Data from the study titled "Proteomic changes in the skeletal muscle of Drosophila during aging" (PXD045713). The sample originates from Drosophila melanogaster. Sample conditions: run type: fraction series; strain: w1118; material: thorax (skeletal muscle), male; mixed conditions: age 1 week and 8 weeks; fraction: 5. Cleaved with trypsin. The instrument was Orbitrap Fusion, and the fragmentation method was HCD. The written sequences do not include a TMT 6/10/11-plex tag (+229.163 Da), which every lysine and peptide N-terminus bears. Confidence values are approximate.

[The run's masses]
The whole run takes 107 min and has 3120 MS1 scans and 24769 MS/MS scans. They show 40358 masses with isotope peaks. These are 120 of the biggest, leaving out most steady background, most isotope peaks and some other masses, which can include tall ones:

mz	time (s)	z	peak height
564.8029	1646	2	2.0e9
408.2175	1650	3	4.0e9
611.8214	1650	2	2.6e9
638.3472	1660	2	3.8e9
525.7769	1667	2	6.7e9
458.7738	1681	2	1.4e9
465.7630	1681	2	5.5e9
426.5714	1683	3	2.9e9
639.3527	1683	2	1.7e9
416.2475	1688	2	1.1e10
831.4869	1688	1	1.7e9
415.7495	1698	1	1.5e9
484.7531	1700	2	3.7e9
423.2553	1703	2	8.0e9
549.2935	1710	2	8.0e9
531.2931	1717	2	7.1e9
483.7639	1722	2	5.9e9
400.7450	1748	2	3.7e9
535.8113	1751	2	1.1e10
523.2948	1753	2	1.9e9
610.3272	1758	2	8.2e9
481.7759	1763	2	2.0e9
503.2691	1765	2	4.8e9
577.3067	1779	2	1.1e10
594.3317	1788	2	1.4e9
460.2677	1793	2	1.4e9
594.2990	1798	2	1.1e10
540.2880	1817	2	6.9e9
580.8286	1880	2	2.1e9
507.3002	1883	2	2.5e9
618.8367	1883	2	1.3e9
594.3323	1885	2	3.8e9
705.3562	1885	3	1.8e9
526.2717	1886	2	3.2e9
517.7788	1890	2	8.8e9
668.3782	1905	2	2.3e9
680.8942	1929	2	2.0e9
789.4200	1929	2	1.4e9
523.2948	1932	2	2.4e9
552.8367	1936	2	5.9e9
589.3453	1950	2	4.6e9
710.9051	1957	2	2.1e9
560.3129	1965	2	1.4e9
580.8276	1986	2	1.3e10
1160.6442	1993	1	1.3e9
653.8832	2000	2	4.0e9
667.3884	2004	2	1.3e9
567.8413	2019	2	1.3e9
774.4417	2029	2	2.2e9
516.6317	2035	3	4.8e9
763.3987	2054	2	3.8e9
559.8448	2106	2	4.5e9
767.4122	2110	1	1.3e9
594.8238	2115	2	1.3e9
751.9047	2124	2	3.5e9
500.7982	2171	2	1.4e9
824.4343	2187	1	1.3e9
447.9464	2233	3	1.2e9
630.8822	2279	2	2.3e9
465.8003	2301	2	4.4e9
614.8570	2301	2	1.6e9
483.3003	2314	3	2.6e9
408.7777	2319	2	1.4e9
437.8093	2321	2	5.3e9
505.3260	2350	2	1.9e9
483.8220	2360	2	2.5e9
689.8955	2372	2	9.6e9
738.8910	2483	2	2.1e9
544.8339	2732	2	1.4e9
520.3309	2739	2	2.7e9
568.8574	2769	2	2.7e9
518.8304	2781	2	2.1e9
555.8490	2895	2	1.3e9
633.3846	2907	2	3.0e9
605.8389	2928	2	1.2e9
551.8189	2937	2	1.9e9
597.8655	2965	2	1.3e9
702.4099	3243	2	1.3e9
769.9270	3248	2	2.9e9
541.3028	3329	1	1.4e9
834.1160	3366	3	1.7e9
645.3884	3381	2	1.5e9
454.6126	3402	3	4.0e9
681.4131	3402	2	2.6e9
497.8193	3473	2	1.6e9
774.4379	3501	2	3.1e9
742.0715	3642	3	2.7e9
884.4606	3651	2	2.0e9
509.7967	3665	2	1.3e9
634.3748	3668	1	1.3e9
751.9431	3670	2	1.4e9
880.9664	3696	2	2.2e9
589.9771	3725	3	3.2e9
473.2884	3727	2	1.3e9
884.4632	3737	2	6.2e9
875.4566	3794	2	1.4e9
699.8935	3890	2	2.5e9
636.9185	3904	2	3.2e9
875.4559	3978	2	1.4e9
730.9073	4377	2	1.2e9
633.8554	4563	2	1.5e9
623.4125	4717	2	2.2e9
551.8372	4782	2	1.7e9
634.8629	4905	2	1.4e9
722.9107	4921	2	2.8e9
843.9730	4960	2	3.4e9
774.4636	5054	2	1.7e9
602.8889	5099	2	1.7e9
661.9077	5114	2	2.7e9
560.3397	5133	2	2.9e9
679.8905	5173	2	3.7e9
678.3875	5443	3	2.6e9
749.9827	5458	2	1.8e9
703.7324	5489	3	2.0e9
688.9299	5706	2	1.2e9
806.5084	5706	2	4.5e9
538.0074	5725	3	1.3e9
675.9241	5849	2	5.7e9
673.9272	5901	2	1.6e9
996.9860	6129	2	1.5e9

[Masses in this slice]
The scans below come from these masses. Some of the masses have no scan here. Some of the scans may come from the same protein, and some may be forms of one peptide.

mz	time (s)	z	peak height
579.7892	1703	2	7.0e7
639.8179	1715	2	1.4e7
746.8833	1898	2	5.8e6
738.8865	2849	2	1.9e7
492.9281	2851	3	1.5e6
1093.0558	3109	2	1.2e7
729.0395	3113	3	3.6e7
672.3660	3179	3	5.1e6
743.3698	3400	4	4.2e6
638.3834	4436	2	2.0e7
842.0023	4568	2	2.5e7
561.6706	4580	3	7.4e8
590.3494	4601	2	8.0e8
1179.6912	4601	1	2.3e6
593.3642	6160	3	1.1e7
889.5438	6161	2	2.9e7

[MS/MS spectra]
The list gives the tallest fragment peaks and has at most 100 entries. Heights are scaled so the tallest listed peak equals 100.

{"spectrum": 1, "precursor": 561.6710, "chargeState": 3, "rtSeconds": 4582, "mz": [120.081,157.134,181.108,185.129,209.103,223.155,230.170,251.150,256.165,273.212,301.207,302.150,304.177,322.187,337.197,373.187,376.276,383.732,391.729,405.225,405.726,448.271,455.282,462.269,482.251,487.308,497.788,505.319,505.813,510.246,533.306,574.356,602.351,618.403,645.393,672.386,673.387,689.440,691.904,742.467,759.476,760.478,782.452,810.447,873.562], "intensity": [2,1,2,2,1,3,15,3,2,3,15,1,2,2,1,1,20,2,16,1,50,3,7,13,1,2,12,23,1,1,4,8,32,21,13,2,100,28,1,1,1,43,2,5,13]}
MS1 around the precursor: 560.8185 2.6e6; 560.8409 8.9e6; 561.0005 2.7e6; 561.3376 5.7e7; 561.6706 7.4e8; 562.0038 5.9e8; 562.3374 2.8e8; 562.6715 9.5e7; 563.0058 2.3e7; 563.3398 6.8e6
Fragment matches:
y1 +K 376.28
y2 +E 505.32
y3 +L 618.40
y4 +A 689.44
y5 +A 760.48
y6 +L 873.56
y7^2 +H 505.81
y11^2 691.90
b1 +A 301.21
b3 +PG 455.28
b4 +F 602.35
b5 +A 673.39
b6 +H 810.45
b6^2 405.73
b7^2 +L 462.27
b8^2 +A 497.79
b9^2 +A 533.31
y2-H2O 487.31
y5-H2O 742.47
a1 273.21
a4 574.36
a5 645.39
a6 782.45
int. LA-CO 157.13
int. AH-CO 181.11
int. LA 185.13
int. AH 209.10
int. HL-CO 223.16
int. HL 251.15
int. LAA 256.17
int. PGF 302.15
int. AHL 322.19
int. PGFA 373.19
int. PGFAH 510.25
F immonium 120.08
cleaved tag 230.17
Sequences that fit:
1) APGFAHLAALEK - 99%
Protein: Complex I-49kD (ND-49, Q9V4E0)

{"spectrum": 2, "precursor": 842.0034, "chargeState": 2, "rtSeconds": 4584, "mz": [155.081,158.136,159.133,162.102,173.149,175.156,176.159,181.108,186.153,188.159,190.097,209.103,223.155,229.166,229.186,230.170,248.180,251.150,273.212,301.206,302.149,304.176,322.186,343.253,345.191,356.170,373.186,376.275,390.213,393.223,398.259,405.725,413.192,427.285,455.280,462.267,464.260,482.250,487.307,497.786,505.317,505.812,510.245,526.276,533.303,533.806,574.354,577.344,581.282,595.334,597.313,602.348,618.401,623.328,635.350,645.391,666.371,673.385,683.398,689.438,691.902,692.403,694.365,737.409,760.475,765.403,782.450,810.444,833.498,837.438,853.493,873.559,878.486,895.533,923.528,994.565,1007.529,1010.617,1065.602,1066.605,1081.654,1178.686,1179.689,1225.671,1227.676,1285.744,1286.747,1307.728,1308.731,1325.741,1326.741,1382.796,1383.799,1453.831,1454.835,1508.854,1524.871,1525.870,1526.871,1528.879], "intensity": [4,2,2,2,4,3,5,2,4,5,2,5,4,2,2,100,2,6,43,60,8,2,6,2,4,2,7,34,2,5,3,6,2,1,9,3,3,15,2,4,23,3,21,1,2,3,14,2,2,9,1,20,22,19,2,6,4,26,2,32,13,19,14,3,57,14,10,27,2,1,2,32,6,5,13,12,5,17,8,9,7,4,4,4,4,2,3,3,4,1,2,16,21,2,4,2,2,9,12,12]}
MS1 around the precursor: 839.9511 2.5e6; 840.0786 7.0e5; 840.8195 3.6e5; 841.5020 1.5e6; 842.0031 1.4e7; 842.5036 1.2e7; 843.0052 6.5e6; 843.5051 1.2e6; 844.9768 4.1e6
Same neutral mass as scan 1, in a different charge state and at about the same time. The peaks in common include that scan's y1, y2, y3, y4, y5, y6, y7^2 and y11^2.
Fragment matches:
y1 +K 376.28
y2 +E 505.32
y3 +L 618.40
y4 +A 689.44
y5 +A 760.48
y6 +L 873.56
y7 +H 1010.62
y7^2 505.81
y8 +A 1081.65
y10 +GF 1285.74
y11 +P 1382.80
y11^2 691.90
b1 +A 301.21
b2 +P 398.26
b3 +G 455.28
b4 +F 602.35
b5 +A 673.39
b6 +H 810.44
b6^2 405.73
b7 +L 923.53
b7^2 462.27
b8 +A 994.57
b8^2 497.79
b9 +A 1065.60
b9^2 533.30
b10 +L 1178.69
b11 +E 1307.73
y2-H2O 487.31
a1 273.21
a3 427.29
a4 574.35
a5 645.39
a6 782.45
a7 895.53
int. PG 155.08
int. AH-CO 181.11
int. AH 209.10
int. HL-CO 223.16
int. HL 251.15
int. PGF 302.15
int. AHL 322.19
int. FAH 356.17
int. PGFA 373.19
int. AHLA 393.22
int. GFAH 413.19
int. PGFAH 510.25
int. PGFAHL 623.33
cleaved tag 230.17
b9^2 M+1 533.81
y11^2 M+1 692.40
b9 M+1 1066.61
b10 M+1 1179.69
y10 M+1 1286.75
b11 M+1 1308.73
y11 M+1 1383.80
Sequences that fit:
1) APGFAHLAALEK - 99%
Protein: Complex I-49kD (ND-49, Q9V4E0)

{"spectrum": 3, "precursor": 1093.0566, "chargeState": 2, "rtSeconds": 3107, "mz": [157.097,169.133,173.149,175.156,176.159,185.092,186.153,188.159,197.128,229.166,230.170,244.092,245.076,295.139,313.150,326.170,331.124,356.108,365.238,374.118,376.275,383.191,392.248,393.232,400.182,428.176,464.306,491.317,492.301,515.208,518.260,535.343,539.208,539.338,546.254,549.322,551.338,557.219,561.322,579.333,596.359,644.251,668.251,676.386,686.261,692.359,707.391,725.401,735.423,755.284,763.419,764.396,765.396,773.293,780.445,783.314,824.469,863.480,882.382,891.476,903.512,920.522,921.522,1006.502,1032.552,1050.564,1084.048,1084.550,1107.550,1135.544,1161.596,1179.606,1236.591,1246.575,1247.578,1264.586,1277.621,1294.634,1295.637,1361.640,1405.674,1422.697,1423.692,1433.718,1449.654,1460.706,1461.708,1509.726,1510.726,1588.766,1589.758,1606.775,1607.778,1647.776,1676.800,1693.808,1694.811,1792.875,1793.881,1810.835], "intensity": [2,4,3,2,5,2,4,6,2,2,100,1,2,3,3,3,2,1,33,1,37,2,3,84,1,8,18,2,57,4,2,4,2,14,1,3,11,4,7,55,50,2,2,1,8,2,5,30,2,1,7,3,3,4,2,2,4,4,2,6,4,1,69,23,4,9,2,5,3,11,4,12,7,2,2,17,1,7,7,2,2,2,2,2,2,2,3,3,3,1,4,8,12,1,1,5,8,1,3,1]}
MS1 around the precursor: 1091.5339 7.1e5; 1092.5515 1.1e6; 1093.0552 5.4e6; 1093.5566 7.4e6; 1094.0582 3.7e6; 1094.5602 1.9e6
Fragment matches:
y1 +K 376.28
y2 +Y 539.34
y3 +G 596.36
y4 +E 725.40
y5 +V 824.47
y6 +P 921.52
y7 +E 1050.56
y8 +E 1179.61
y9 +D 1294.63
y10 +Q 1422.70
y11 +S 1509.73
y12 +P 1606.78
y13 +S 1693.81
y14 +V 1792.88
b1 +Y 393.23
b2 +V 492.30
b3 +S 579.33
b4 +P 676.39
b5 +S 763.42
b6 +Q 891.48
b7 +D 1006.50
b8 +E 1135.54
b9 +E 1264.59
b10 +P 1361.64
b11 +V 1460.71
b12 +E 1589.76
y4-H2O 707.39
y6-H2O 903.51
y7-H2O 1032.55
y8-H2O 1161.60
y10-NH3 1405.67
y12-H2O 1588.77
b3-H2O 561.32
b9-H2O 1246.58
a1 365.24
a2 464.31
a3 551.34
a5 735.42
a6 863.48
a8 1107.55
a9 1236.59
p-H2O^2 1084.05
p-NH3^2 1084.55
int. SP-CO 157.10
int. PV-CO 169.13
int. SP 185.09
int. PV 197.13
int. QD 244.09
int. DE 245.08
int. PSQ-H2O 295.14
int. PSQ 313.15
int. EPV 326.17
int. SQD 331.12
int. DEE-H2O 356.11
int. DEE 374.12
int. PVEG 383.19
int. SPSQ 400.18
int. PSQD 428.18
int. PVEGY 546.25
int. PSQDE 557.22
int. PSQDEE 686.26
cleaved tag 230.17
b9-H2O M+1 1247.58
y9 M+1 1295.64
y10 M+1 1423.69
b11 M+1 1461.71
y11 M+1 1510.73
y12 M+1 1607.78
y13 M+1 1694.81
Sequences that fit:
1) YVSPSQDEEPVEGYK - 99%
Protein: Contactin (Cont, Q9VN14)

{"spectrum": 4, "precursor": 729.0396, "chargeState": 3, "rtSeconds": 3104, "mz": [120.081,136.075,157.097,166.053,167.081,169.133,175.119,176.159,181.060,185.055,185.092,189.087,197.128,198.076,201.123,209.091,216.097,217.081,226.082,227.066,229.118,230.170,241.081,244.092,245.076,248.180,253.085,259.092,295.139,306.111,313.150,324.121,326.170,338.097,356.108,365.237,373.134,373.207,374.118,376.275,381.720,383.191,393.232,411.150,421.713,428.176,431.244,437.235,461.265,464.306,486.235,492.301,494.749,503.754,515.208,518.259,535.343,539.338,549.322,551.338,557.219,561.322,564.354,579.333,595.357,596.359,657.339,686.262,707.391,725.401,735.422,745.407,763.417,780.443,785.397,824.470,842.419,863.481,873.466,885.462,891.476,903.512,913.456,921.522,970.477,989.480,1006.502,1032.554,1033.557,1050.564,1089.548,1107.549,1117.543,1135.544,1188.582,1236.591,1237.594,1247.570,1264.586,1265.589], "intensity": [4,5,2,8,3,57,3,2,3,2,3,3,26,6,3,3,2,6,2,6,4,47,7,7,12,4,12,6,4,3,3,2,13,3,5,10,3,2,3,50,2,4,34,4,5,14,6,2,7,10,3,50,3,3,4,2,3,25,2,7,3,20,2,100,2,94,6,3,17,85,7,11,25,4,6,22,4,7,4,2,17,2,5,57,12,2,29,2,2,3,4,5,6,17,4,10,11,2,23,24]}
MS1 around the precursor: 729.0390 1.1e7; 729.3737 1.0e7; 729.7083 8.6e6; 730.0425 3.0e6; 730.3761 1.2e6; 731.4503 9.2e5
Same neutral mass as scan 3, at another charge and at about the same time. Shared peaks include that scan's b9, y1, y2, y3, y4, y5, y6 and y7.
Fragment matches:
y1 +K 376.28
y2 +Y 539.34
y3 +G 596.36
y4 +E 725.40
y5 +V 824.47
y6 +P 921.52
y6^2 461.27
y7 +E 1050.56
b1 +Y 393.23
b2 +V 492.30
b3 +S 579.33
b5 +PS 763.42
b6 +Q 891.48
b7 +D 1006.50
b8 +E 1135.54
b9 +E 1264.59
y4-H2O 707.39
y6-H2O 903.51
y7-H2O 1032.55
b3-H2O 561.32
b5-H2O 745.41
b6-H2O 873.47
b7-NH3 989.48
b8-H2O 1117.54
b9-NH3 1247.57
a1 365.24
a2 464.31
a3 551.34
a5 735.42
a6 863.48
a8 1107.55
a9 1236.59
int. SP-CO 157.10
int. SP-H2O 167.08
int. PV-CO 169.13
int. SP 185.09
int. PV 197.13
int. VE-CO 201.12
int. SQ 216.10
int. DE-CO 217.08
int. DE-H2O 227.07
int. VE 229.12
int. EE-H2O 241.08
int. QD 244.09
int. DE 245.08
int. EE 259.09
int. PSQ-H2O 295.14
int. PSQ 313.15
int. EPV 326.17
int. DEE-H2O 356.11
int. QDE 373.13
int. DEE 374.12
int. PVEG 383.19
int. PSQD 428.18
int. PSQDE 557.22
int. PSQDEE 686.26
Y immonium 136.08
cleaved tag 230.17
y7-H2O M+1 1033.56
a9 M+1 1237.59
b9 M+1 1265.59
Sequences that fit:
1) YVSPSQDEEPVEGYK - 99%
Protein: Contactin (Cont, Q9VN14)

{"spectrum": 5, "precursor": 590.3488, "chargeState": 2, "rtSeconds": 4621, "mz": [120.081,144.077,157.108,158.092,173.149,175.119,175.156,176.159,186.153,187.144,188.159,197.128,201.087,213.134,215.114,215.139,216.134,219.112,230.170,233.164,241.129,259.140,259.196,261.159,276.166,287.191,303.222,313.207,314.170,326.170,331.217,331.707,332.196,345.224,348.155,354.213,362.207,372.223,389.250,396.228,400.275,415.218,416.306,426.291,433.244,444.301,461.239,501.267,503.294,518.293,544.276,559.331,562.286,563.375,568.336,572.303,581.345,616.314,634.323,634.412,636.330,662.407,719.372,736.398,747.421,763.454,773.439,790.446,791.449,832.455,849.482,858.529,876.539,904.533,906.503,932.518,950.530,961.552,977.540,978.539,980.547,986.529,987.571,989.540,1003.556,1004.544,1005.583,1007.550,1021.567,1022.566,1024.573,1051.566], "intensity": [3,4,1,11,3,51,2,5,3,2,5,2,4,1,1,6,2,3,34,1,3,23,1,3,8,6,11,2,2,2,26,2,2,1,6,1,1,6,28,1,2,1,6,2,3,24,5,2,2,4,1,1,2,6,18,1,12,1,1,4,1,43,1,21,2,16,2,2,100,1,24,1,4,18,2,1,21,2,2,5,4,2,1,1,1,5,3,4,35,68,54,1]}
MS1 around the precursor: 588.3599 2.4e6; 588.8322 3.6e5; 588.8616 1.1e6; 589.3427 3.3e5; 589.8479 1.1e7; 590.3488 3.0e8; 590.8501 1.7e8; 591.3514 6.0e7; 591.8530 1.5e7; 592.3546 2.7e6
Fragment matches:
y1 +R 175.12
y2 +T 276.17
y3 +I 389.25
y4 +E 518.29
y6 +FA 736.40
y7 +L 849.48
b1 +T 331.22
b2 +L 444.30
b4 +FA 662.41
b5 +E 791.45
b6 +I 904.53
b7 +T 1005.58
y1-H2O 157.11
y1-NH3 158.09
y2-NH3 259.14
y3-NH3 372.22
y4-NH3 501.27
y5-NH3 572.30
y6-NH3 719.37
y7-NH3 832.46
b2-H2O 426.29
b5-H2O 773.44
b7-H2O 987.57
a1 303.22
a2 416.31
a3 563.38
a4 634.41
a5 763.45
a6 876.54
p-H2O^2 581.35
int. IT-CO 187.14
int. IT-H2O 197.13
int. AE 201.09
int. IT 215.14
int. FA 219.11
int. LF-CO 233.16
int. LF 261.16
int. AEI 314.17
int. LFA 332.20
int. FAE 348.16
int. AEIT 415.22
int. LFAE 461.24
F immonium 120.08
cleaved tag 230.17
Sequences that fit:
1) TLFAEITR - 98%
Protein: Complex I-49kD (ND-49, Q9V4E0)

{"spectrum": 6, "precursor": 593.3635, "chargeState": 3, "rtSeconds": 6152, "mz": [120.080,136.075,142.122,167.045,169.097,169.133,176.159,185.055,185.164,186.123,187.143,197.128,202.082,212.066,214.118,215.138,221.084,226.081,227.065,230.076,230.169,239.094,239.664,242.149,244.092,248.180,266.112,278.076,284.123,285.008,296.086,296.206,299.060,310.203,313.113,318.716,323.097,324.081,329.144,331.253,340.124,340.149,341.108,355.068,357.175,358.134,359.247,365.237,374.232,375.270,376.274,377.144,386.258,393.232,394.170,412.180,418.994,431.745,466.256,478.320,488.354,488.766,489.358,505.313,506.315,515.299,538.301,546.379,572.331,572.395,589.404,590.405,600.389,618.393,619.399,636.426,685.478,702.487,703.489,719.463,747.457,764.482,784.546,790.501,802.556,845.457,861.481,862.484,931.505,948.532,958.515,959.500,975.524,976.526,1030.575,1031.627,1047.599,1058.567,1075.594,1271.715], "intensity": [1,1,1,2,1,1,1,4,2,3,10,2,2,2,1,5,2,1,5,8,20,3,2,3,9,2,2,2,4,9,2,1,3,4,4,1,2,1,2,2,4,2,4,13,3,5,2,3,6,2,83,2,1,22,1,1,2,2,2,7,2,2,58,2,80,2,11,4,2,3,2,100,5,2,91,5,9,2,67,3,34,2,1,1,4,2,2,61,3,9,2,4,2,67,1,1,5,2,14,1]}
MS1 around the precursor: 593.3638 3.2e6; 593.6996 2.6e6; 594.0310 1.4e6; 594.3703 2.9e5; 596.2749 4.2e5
Fragment matches:
y1 +K 376.27
y2 +I 489.36
y3 +T 590.41
y4 +L 703.49
y5 +V 802.56
y7 +DN 1031.63
b1 +Y 393.23
b2 +I 506.32
b3 +I 619.40
b4 +Q 747.46
b5 +D 862.48
b6 +N 976.53
b7 +V 1075.59
y1-NH3 359.25
y3-H2O 572.40
y4-H2O 685.48
y5-H2O 784.55
b5-NH3 845.46
b6-H2O 958.52
b6-NH3 959.50
b7-NH3 1058.57
b9-H2O 1271.72
a1 365.24
a2 478.32
a4 719.46
a6 948.53
a7 1047.60
int. NV-CO 186.12
int. LT-CO 187.14
int. LT-H2O 197.13
int. DN-CO 202.08
int. NV 214.12
int. LT 215.14
int. DN 230.08
int. IQ 242.15
int. QD 244.09
int. DNV 329.14
int. IQD 357.18
int. QDN 358.13
Y immonium 136.08
cleaved tag 230.17
Sequences that fit:
1) YIIQDNVLTIK - 99%
Protein: Contactin (Cont, Q9VN14)

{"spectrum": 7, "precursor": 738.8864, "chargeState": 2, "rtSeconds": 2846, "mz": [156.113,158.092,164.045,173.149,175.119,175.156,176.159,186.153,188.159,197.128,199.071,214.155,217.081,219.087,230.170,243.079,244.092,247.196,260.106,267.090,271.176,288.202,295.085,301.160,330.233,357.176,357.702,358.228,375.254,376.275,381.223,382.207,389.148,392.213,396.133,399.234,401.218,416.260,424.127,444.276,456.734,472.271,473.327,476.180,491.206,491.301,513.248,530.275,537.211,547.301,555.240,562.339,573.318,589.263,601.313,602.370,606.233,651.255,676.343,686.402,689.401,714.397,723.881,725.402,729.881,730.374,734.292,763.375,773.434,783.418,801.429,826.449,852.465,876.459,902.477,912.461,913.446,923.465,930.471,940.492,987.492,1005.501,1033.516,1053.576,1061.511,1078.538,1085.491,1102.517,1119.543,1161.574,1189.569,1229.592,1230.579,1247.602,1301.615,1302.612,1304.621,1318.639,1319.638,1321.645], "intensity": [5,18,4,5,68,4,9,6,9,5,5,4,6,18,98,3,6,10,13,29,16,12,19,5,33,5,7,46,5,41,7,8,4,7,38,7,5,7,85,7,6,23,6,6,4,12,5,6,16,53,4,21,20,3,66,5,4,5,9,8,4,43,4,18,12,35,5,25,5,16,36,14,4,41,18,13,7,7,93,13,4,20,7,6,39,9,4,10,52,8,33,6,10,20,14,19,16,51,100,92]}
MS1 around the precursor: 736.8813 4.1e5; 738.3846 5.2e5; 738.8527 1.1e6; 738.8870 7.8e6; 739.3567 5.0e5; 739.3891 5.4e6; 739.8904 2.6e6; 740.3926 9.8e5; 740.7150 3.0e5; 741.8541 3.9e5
Fragment matches:
y1 +R 175.12
y2 +I 288.20
y3 +Q 416.26
y4 +M 547.30
y5 +E 676.34
y6 +S 763.38
y7 +L 876.46
y8 +E 1005.50
y9 +N 1119.54
b1 +Q 358.23
b2 +N 472.27
b3 +E 601.31
b4 +L 714.40
b5 +S 801.43
b6 +E 930.47
b7 +M 1061.51
b8 +Q 1189.57
y1-NH3 158.09
y2-NH3 271.18
y3-NH3 399.23
y4-NH3 530.28
y8-H2O 987.49
y9-NH3 1102.52
b5-H2O 783.42
b6-H2O 912.46
b6-NH3 913.45
a1 330.23
a2 444.28
a3 573.32
a4 686.40
a5 773.43
a6 902.48
a7 1033.52
a8 1161.57
p-H2O^2 729.88
p-NH3^2 730.37
int. SE-H2O 199.07
int. SE 217.08
int. NE 244.09
int. MQ 260.11
int. NEL 357.18
int. EMQ 389.15
int. SEMQ 476.18
cleaved tag 230.17
Sequences that fit:
1) QNELSEMQIR - 99%
Protein: Dynactin subunit 1 (DCTN1-p150, P13496)

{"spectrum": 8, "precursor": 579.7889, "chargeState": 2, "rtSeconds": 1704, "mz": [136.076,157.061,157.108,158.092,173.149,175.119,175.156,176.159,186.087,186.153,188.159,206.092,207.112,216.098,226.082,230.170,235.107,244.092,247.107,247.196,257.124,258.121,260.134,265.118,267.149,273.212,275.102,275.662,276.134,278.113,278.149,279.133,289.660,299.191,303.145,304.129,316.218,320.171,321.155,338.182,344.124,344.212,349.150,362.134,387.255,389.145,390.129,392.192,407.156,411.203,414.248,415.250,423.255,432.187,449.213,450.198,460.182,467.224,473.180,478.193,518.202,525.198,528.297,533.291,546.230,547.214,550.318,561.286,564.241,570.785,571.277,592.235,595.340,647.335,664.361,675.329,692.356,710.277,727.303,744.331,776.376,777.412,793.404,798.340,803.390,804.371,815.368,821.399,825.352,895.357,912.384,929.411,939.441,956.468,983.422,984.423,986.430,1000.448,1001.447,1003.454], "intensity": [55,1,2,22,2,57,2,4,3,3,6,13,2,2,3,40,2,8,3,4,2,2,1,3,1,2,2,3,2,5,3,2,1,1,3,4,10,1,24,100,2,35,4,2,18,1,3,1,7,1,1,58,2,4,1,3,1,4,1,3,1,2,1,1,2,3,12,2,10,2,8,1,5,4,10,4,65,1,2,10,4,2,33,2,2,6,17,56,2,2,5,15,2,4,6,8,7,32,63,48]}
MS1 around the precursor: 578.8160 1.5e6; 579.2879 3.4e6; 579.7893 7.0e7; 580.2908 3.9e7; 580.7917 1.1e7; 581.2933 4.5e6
Fragment matches:
y1 +R 175.12
y2 +Y 338.18
y3 +E 467.22
y5 +YN 744.33
y6 +A 815.37
b1 +N 344.21
b2 +A 415.25
b4 +YN 692.36
b5 +E 821.40
y1-H2O 157.11
y1-NH3 158.09
y2-H2O 320.17
y2-NH3 321.16
y3-H2O 449.21
y3-NH3 450.20
y4-NH3 564.24
y5-NH3 727.30
y6-NH3 798.34
b3-NH3 561.29
b4-NH3 675.33
b5-H2O 803.39
b5-NH3 804.37
a1 316.22
a2 387.26
a3 550.32
a4 664.36
a5 793.40
p-H2O^2 570.79
p-NH3^2 571.28
int. AY-CO 207.11
int. NE-CO 216.10
int. NE-H2O 226.08
int. AY 235.11
int. NE 244.09
int. YN 278.11
int. AYN 349.15
int. YNE-H2O 389.15
int. YNE 407.16
int. AYNE 478.19
Y immonium 136.08
cleaved tag 230.17
Sequences that fit:
1) NAYNEYR - 65%
Protein: Uncharacterized protein, isoform D (anon-WO0242455.53, A1Z7S4), if the peptide is right

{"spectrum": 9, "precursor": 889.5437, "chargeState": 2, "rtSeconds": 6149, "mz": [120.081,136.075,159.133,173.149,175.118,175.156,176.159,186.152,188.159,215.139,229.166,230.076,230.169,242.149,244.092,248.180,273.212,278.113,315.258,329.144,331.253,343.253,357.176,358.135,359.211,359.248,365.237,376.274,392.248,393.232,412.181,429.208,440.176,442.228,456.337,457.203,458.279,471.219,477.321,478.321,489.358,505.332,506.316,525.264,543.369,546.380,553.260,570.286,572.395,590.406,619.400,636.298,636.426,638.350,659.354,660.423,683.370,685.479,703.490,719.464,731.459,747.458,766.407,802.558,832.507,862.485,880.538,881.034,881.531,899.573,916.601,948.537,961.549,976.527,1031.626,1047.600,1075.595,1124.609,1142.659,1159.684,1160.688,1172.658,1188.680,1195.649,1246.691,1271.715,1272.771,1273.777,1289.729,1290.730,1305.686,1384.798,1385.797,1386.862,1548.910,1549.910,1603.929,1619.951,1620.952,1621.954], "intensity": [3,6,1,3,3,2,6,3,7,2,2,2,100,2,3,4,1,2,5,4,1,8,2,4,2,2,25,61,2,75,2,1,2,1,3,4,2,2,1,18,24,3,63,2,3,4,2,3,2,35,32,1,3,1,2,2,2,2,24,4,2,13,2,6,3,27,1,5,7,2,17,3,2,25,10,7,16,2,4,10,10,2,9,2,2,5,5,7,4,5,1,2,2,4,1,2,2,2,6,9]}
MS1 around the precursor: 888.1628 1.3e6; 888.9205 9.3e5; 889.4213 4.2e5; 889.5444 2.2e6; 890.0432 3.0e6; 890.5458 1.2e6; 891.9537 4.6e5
The same neutral mass as scan 6, in a different charge state and at about the same time. The peaks in common include that scan's b6, b7, y1, y2, y3, y4, y5 and y7.
Fragment matches:
y1 +K 376.27
y2 +I 489.36
y3 +T 590.41
y4 +L 703.49
y5 +V 802.56
y6 +N 916.60
y7 +D 1031.63
y8 +Q 1159.68
y9 +I 1272.77
b1 +Y 393.23
b2 +I 506.32
b3 +I 619.40
b4 +Q 747.46
b5 +D 862.49
b6 +N 976.53
b7 +V 1075.60
b8 +L 1188.68
b9 +T 1289.73
y1-NH3 359.25
y3-H2O 572.40
y4-H2O 685.48
y6-NH3 899.57
y8-NH3 1142.66
b9-H2O 1271.72
b10-H2O 1384.80
a1 365.24
a2 478.32
a4 719.46
a6 948.54
a7 1047.60
a8 1160.69
p-H2O^2 880.54
p-NH3^2 881.03
int. LT 215.14
int. DN 230.08
int. IQ 242.15
int. QD 244.09
int. DNV 329.14
int. IQD 357.18
int. QDN 358.14
int. DNVL 442.23
int. QDNV 457.20
int. IQDN 471.22
Y immonium 136.08
cleaved tag 230.17
p-NH3^2 M+1 881.53
y9 M+1 1273.78
b9 M+1 1290.73
b10-H2O M+1 1385.80
Sequences that fit:
1) YIIQDNVLTIK - 99%
Protein: Contactin (Cont, Q9VN14)

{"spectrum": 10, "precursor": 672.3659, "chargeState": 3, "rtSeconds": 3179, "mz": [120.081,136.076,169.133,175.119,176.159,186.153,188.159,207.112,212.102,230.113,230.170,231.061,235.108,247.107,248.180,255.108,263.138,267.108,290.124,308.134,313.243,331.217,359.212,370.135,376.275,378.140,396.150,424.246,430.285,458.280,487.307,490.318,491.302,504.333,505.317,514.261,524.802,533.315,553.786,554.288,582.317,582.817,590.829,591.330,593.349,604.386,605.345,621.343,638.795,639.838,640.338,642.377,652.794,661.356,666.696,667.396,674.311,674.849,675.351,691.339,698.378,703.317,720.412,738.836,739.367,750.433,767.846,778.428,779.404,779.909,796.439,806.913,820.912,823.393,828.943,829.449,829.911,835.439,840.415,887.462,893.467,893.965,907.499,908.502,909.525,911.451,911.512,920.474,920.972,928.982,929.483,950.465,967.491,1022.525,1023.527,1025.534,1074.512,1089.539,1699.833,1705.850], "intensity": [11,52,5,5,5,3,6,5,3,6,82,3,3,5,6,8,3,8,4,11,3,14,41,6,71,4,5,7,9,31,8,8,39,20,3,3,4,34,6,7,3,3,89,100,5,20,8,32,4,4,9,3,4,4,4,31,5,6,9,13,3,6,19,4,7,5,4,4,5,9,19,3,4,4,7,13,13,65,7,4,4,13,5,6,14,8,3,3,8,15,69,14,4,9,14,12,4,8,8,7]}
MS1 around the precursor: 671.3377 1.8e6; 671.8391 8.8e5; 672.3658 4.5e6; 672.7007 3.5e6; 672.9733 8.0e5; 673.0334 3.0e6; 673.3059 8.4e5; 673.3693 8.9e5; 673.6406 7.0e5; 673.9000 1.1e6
Fragment matches:
y1 +K 376.28
y2 +Q 504.33
y3 +Y 667.40
y4 +E 796.44
y5 +L 909.53
y6^2 +R 533.32
y7^2 +D 590.83
y10^2 +YVD 779.40
y11^2 +V 828.94
b1 +E 359.21
b2 +V 458.28
b3 +Y 621.34
b4 +V 720.41
b5 +D 835.44
b6 +D 950.47
b7^2 +R 553.79
b9^2 +LE 674.85
y2-NH3 487.31
y4-H2O 778.43
y6-NH3^2 524.80
y7-NH3^2 582.32
b7-NH3 1089.54
a1 331.22
a2 430.29
a3 593.35
p-NH3^3 666.70
int. DD 231.06
int. VY 263.14
int. DRLE 514.26
Y immonium 136.08
cleaved tag 230.17
b7^2 M+1 554.29
y7-NH3^2 M+1 582.82
y7^2 M+1 591.33
b9^2 M+1 675.35
y10^2 M+1 779.91
y11^2 M+1 829.45
Sequences that fit:
1) EVYVDDRLEYQK - 99%
Protein: Contactin (Cont, Q9VN14)

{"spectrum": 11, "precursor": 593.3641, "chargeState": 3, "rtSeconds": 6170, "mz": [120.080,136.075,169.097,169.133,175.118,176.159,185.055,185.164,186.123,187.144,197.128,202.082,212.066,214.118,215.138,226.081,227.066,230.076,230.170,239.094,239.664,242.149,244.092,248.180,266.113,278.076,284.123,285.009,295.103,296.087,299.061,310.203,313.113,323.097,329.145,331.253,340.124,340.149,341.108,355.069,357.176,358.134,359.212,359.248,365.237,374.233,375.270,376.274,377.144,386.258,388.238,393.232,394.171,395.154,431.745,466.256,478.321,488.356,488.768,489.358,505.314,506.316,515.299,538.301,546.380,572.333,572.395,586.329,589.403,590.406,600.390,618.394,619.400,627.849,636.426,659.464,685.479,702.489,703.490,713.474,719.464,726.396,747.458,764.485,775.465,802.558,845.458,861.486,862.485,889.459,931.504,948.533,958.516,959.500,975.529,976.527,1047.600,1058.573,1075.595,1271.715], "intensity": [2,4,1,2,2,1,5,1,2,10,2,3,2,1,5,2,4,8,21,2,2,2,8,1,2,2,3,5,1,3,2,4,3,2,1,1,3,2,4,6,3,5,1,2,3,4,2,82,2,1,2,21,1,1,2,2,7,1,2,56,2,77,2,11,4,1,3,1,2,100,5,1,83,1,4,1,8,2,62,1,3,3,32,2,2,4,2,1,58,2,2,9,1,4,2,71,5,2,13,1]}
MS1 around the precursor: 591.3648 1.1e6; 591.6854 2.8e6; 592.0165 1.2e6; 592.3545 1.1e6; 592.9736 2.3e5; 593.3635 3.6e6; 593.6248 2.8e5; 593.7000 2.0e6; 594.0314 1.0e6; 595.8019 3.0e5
The same precursor as scan 6 and at about the same time. Shared peaks include that scan's b5, b6, b7, y1, y2, y3, y4 and y5.
Fragment matches:
y1 +K 376.27
y2 +I 489.36
y3 +T 590.41
y4 +L 703.49
y5 +V 802.56
b1 +Y 393.23
b2 +I 506.32
b3 +I 619.40
b4 +Q 747.46
b5 +D 862.49
b6 +N 976.53
b7 +V 1075.60
y1-NH3 359.25
y3-H2O 572.40
y4-H2O 685.48
b5-NH3 845.46
b6-H2O 958.52
b6-NH3 959.50
b7-NH3 1058.57
b9-H2O 1271.72
a1 365.24
a2 478.32
a4 719.46
a6 948.53
a7 1047.60
int. NV-CO 186.12
int. LT-CO 187.14
int. LT-H2O 197.13
int. DN-CO 202.08
int. NV 214.12
int. LT 215.14
int. DN 230.08
int. IQ 242.15
int. QD 244.09
int. DNV 329.15
int. IQD 357.18
int. QDN 358.13
Y immonium 136.08
cleaved tag 230.17
Sequences that fit:
1) YIIQDNVLTIK - 99%
Protein: Contactin (Cont, Q9VN14)

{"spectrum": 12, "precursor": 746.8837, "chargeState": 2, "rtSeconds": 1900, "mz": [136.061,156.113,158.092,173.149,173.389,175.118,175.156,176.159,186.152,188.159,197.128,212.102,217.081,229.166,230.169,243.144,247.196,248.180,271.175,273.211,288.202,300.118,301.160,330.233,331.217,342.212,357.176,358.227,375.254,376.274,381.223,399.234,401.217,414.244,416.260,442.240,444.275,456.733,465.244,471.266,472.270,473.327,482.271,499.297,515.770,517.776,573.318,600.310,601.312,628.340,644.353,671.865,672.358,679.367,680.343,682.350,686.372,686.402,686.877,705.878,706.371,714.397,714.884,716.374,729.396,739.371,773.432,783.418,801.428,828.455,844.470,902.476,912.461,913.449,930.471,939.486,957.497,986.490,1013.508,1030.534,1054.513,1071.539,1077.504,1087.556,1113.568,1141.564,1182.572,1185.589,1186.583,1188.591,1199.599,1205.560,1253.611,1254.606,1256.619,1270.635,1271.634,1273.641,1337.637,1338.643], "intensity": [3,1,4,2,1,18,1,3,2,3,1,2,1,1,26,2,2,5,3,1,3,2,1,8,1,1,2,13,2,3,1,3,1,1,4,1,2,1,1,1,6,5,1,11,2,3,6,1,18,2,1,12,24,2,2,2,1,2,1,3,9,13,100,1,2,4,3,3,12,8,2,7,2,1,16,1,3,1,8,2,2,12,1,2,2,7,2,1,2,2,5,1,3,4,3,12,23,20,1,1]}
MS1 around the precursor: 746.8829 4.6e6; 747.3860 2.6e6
Against scan 7, this peptide measures about 15.99 Da heavier. The peaks in common include scan 7's b2, b3, b4, b5, b6, y1, y2 and y3. Shifted by that mass: scan 7's b7 to 1077.50, b8 to 1205.56.
Fragment matches:
y1 +R 175.12
y2 +I 288.20
y3 +Q 416.26
b1 +Q 358.23
b2 +N 472.27
b3 +E 601.31
b4 +L 714.40
b5 +S 801.43
b6 +E 930.47
b7 +M[Oxidation] 1077.50
b8 +Q 1205.56
y1-NH3 158.09
y2-NH3 271.18
y3-NH3 399.23
y4-CH4SO 499.30
y5-CH4SO 628.34
y7-CH4SO 828.46
y8-CH4SO 957.50
y9-CH4SO 1071.54
b5-H2O 783.42
b6-H2O 912.46
b6-NH3 913.45
b7-CH4SO 1013.51
b8-CH4SO 1141.56
a1 330.23
a2 444.28
a3 573.32
a4 686.40
a5 773.43
a6 902.48
p-CH4SO^2 714.88
int. NEL 357.18
cleaved tag 230.17
Sequences that fit:
1) QNELSEM[Oxidation]QIR - 99%
Protein: Dynactin subunit 1 (DCTN1-p150, P13496)

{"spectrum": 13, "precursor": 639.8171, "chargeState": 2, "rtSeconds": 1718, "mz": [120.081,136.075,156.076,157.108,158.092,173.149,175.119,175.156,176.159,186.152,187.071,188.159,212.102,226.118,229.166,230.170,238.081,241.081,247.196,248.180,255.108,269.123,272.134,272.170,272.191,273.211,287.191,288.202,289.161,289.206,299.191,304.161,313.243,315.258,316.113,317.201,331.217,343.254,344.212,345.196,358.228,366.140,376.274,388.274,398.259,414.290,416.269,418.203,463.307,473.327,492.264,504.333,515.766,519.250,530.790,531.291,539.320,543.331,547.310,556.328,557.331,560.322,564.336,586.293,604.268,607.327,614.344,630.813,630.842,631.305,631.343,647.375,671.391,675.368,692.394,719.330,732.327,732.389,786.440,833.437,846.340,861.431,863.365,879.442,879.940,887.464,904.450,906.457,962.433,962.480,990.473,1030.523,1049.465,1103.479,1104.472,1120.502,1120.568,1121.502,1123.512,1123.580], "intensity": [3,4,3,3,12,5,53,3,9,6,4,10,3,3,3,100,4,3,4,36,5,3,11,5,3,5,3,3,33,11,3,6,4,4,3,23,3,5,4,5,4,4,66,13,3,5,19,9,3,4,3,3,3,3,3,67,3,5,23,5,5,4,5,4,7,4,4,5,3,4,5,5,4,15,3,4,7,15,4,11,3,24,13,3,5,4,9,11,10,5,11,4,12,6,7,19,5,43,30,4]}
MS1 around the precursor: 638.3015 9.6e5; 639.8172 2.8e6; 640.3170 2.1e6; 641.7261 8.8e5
Fragment matches:
y1 +R 175.12
y2 +N 289.16
y3 +E 418.20
y5 +GE 604.27
y6 +Q 732.33
y7 +M 863.37
y8 +V 962.43
b1 +S 317.20
b2 +V 416.27
b3 +M 547.31
b4 +Q 675.37
b5 +G 732.39
b6 +E 861.43
b7 +E 990.47
y1-H2O 157.11
y1-NH3 158.09
y2-NH3 272.13
y7-NH3 846.34
b2-H2O 398.26
a1 289.21
a2 388.27
a4 647.38
a6 833.44
a7 962.48
p-H2O^2 630.81
p-NH3^2 631.31
int. GEE 316.11
cleaved tag 230.17
Sequences that fit:
1) SVMQGEENR - 99%
Protein: Sponge, isoform E (spg, Q9VAS8)

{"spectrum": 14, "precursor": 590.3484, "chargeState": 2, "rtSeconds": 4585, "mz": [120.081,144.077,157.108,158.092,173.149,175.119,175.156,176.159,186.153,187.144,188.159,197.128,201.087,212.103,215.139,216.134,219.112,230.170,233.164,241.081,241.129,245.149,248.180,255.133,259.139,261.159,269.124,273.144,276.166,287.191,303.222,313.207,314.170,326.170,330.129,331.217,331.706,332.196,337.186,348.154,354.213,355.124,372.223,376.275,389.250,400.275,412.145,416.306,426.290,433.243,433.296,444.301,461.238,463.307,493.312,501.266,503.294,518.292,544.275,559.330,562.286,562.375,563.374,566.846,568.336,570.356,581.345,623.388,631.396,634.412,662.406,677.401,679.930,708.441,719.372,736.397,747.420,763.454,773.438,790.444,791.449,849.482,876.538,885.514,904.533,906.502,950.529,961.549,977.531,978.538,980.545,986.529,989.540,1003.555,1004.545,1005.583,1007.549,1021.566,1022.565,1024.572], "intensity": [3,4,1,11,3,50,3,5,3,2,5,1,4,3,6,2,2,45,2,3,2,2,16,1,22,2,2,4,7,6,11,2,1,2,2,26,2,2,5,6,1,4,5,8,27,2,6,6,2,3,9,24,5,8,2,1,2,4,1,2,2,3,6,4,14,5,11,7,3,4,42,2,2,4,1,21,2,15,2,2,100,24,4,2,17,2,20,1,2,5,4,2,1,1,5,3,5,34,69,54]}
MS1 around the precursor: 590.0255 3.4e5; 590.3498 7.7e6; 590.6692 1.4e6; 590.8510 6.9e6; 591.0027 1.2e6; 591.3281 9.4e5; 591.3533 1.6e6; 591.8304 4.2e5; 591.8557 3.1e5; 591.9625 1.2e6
Same precursor as scan 5. Shared peaks include that scan's b6, b7, y1, y2, y3, y4, y6 and y7.
Fragment matches:
y1 +R 175.12
y2 +T 276.17
y3 +I 389.25
y4 +E 518.29
y6 +FA 736.40
y7 +L 849.48
b1 +T 331.22
b2 +L 444.30
b4 +FA 662.41
b5 +E 791.45
b6 +I 904.53
b7 +T 1005.58
y1-H2O 157.11
y1-NH3 158.09
y2-NH3 259.14
y3-NH3 372.22
y4-NH3 501.27
y6-NH3 719.37
b2-H2O 426.29
b5-H2O 773.44
a1 303.22
a2 416.31
a3 563.37
a4 634.41
a5 763.45
a6 876.54
p-H2O^2 581.35
int. IT-CO 187.14
int. IT-H2O 197.13
int. AE 201.09
int. IT 215.14
int. FA 219.11
int. LF-CO 233.16
int. LF 261.16
int. AEI 314.17
int. LFA 332.20
int. FAE 348.15
int. LFAE 461.24
F immonium 120.08
cleaved tag 230.17
Sequences that fit:
1) TLFAEITR - 98%
Protein: Complex I-49kD (ND-49, Q9V4E0)

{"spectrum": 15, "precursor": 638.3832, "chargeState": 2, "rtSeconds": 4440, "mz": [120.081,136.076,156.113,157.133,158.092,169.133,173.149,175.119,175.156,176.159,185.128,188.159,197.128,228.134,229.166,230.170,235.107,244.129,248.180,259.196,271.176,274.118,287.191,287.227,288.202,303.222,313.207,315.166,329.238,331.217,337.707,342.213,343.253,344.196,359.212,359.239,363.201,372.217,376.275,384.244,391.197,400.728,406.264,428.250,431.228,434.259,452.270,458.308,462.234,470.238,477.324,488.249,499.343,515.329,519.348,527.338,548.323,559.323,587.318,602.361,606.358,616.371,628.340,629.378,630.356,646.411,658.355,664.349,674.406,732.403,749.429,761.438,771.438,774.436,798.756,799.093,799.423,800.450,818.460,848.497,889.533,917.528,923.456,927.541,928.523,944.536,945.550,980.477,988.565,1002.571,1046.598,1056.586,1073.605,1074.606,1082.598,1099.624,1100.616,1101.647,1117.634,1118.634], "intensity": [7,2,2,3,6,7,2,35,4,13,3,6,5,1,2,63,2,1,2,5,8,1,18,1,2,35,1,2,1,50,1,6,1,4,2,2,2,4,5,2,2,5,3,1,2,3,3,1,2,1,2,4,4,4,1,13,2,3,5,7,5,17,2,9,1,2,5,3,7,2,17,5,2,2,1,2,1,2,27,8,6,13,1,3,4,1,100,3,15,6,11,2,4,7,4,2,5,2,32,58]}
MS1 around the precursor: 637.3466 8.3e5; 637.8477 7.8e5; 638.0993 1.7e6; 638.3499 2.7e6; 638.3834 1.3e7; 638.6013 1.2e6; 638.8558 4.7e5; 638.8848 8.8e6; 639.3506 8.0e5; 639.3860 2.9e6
Fragment matches:
y1 +R 175.12
y2 +L 288.20
y3 +A 359.24
y4 +V 458.31
y5 +G 515.33
y6 +S 602.36
y7 +F 749.43
y8 +V 848.50
y9 +P 945.55
b1 +T 331.22
b3 +PV 527.34
b4 +F 674.41
b5 +S 761.44
b6 +G 818.46
b7 +V 917.53
b8 +A 988.57
b9 +L 1101.65
y1-NH3 158.09
y2-NH3 271.18
y3-NH3 342.21
y7-NH3 732.40
y9-H2O 927.54
y9-NH3 928.52
b6-H2O 800.45
a1 303.22
a3 499.34
a4 646.41
a7 889.53
p-H2O^2 629.38
int. AL-CO 157.13
int. PV-CO 169.13
int. AL 185.13
int. PV 197.13
int. GVA 228.13
int. FS 235.11
int. SGV 244.13
int. SGVA 315.17
int. PVF 344.20
int. VFSG 391.20
int. PVFS 431.23
int. PVFSG 488.25
int. PVFSGV 587.32
F immonium 120.08
cleaved tag 230.17
Sequences that fit:
1) TPVFSGVALR - 99%
Protein: IP04230p (Dmel\CG12868, Q4V4P1)

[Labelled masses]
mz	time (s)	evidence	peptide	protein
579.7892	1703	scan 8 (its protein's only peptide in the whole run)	NAYNEYR (uncertain)	Uncharacterized protein, isoform D (A1Z7S4), if the peptide is right (rests on one peptide)
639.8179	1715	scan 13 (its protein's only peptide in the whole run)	SVMQGEENR	spg (rests on one peptide)
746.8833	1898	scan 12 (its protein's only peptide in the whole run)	QNELSEM[Oxidation]QIR	DCTN1-p150 (rests on one peptide)
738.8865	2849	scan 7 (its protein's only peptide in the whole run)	QNELSEMQIR	DCTN1-p150 (rests on one peptide)
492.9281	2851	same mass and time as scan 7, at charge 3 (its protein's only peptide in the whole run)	QNELSEMQIR	DCTN1-p150 (rests on one peptide)
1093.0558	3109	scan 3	YVSPSQDEEPVEGYK	Cont
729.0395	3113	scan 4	YVSPSQDEEPVEGYK	Cont
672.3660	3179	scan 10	EVYVDDRLEYQK	Cont
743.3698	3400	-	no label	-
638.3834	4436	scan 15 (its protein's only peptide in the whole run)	TPVFSGVALR	IP04230p (Q4V4P1) (rests on one peptide)
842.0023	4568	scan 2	APGFAHLAALEK	ND-49
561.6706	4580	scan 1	APGFAHLAALEK	ND-49
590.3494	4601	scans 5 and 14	TLFAEITR	ND-49
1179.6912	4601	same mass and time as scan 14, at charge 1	TLFAEITR	ND-49
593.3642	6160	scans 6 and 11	YIIQDNVLTIK	Cont
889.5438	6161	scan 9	YIIQDNVLTIK	Cont

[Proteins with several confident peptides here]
- Scans 1, 2, 5 and 14: 2 peptides of Complex I-49kD (ND-49, Q9V4E0). These scans cover residues 177-184 and 431-442 of its 468 residues.
- Scans 3, 4, 6, 9, 10 and 11: 3 peptides of Contactin (Cont, Q9VN14). These scans cover residues 403-414, 711-721 and 1279-1293 of its 1390 residues.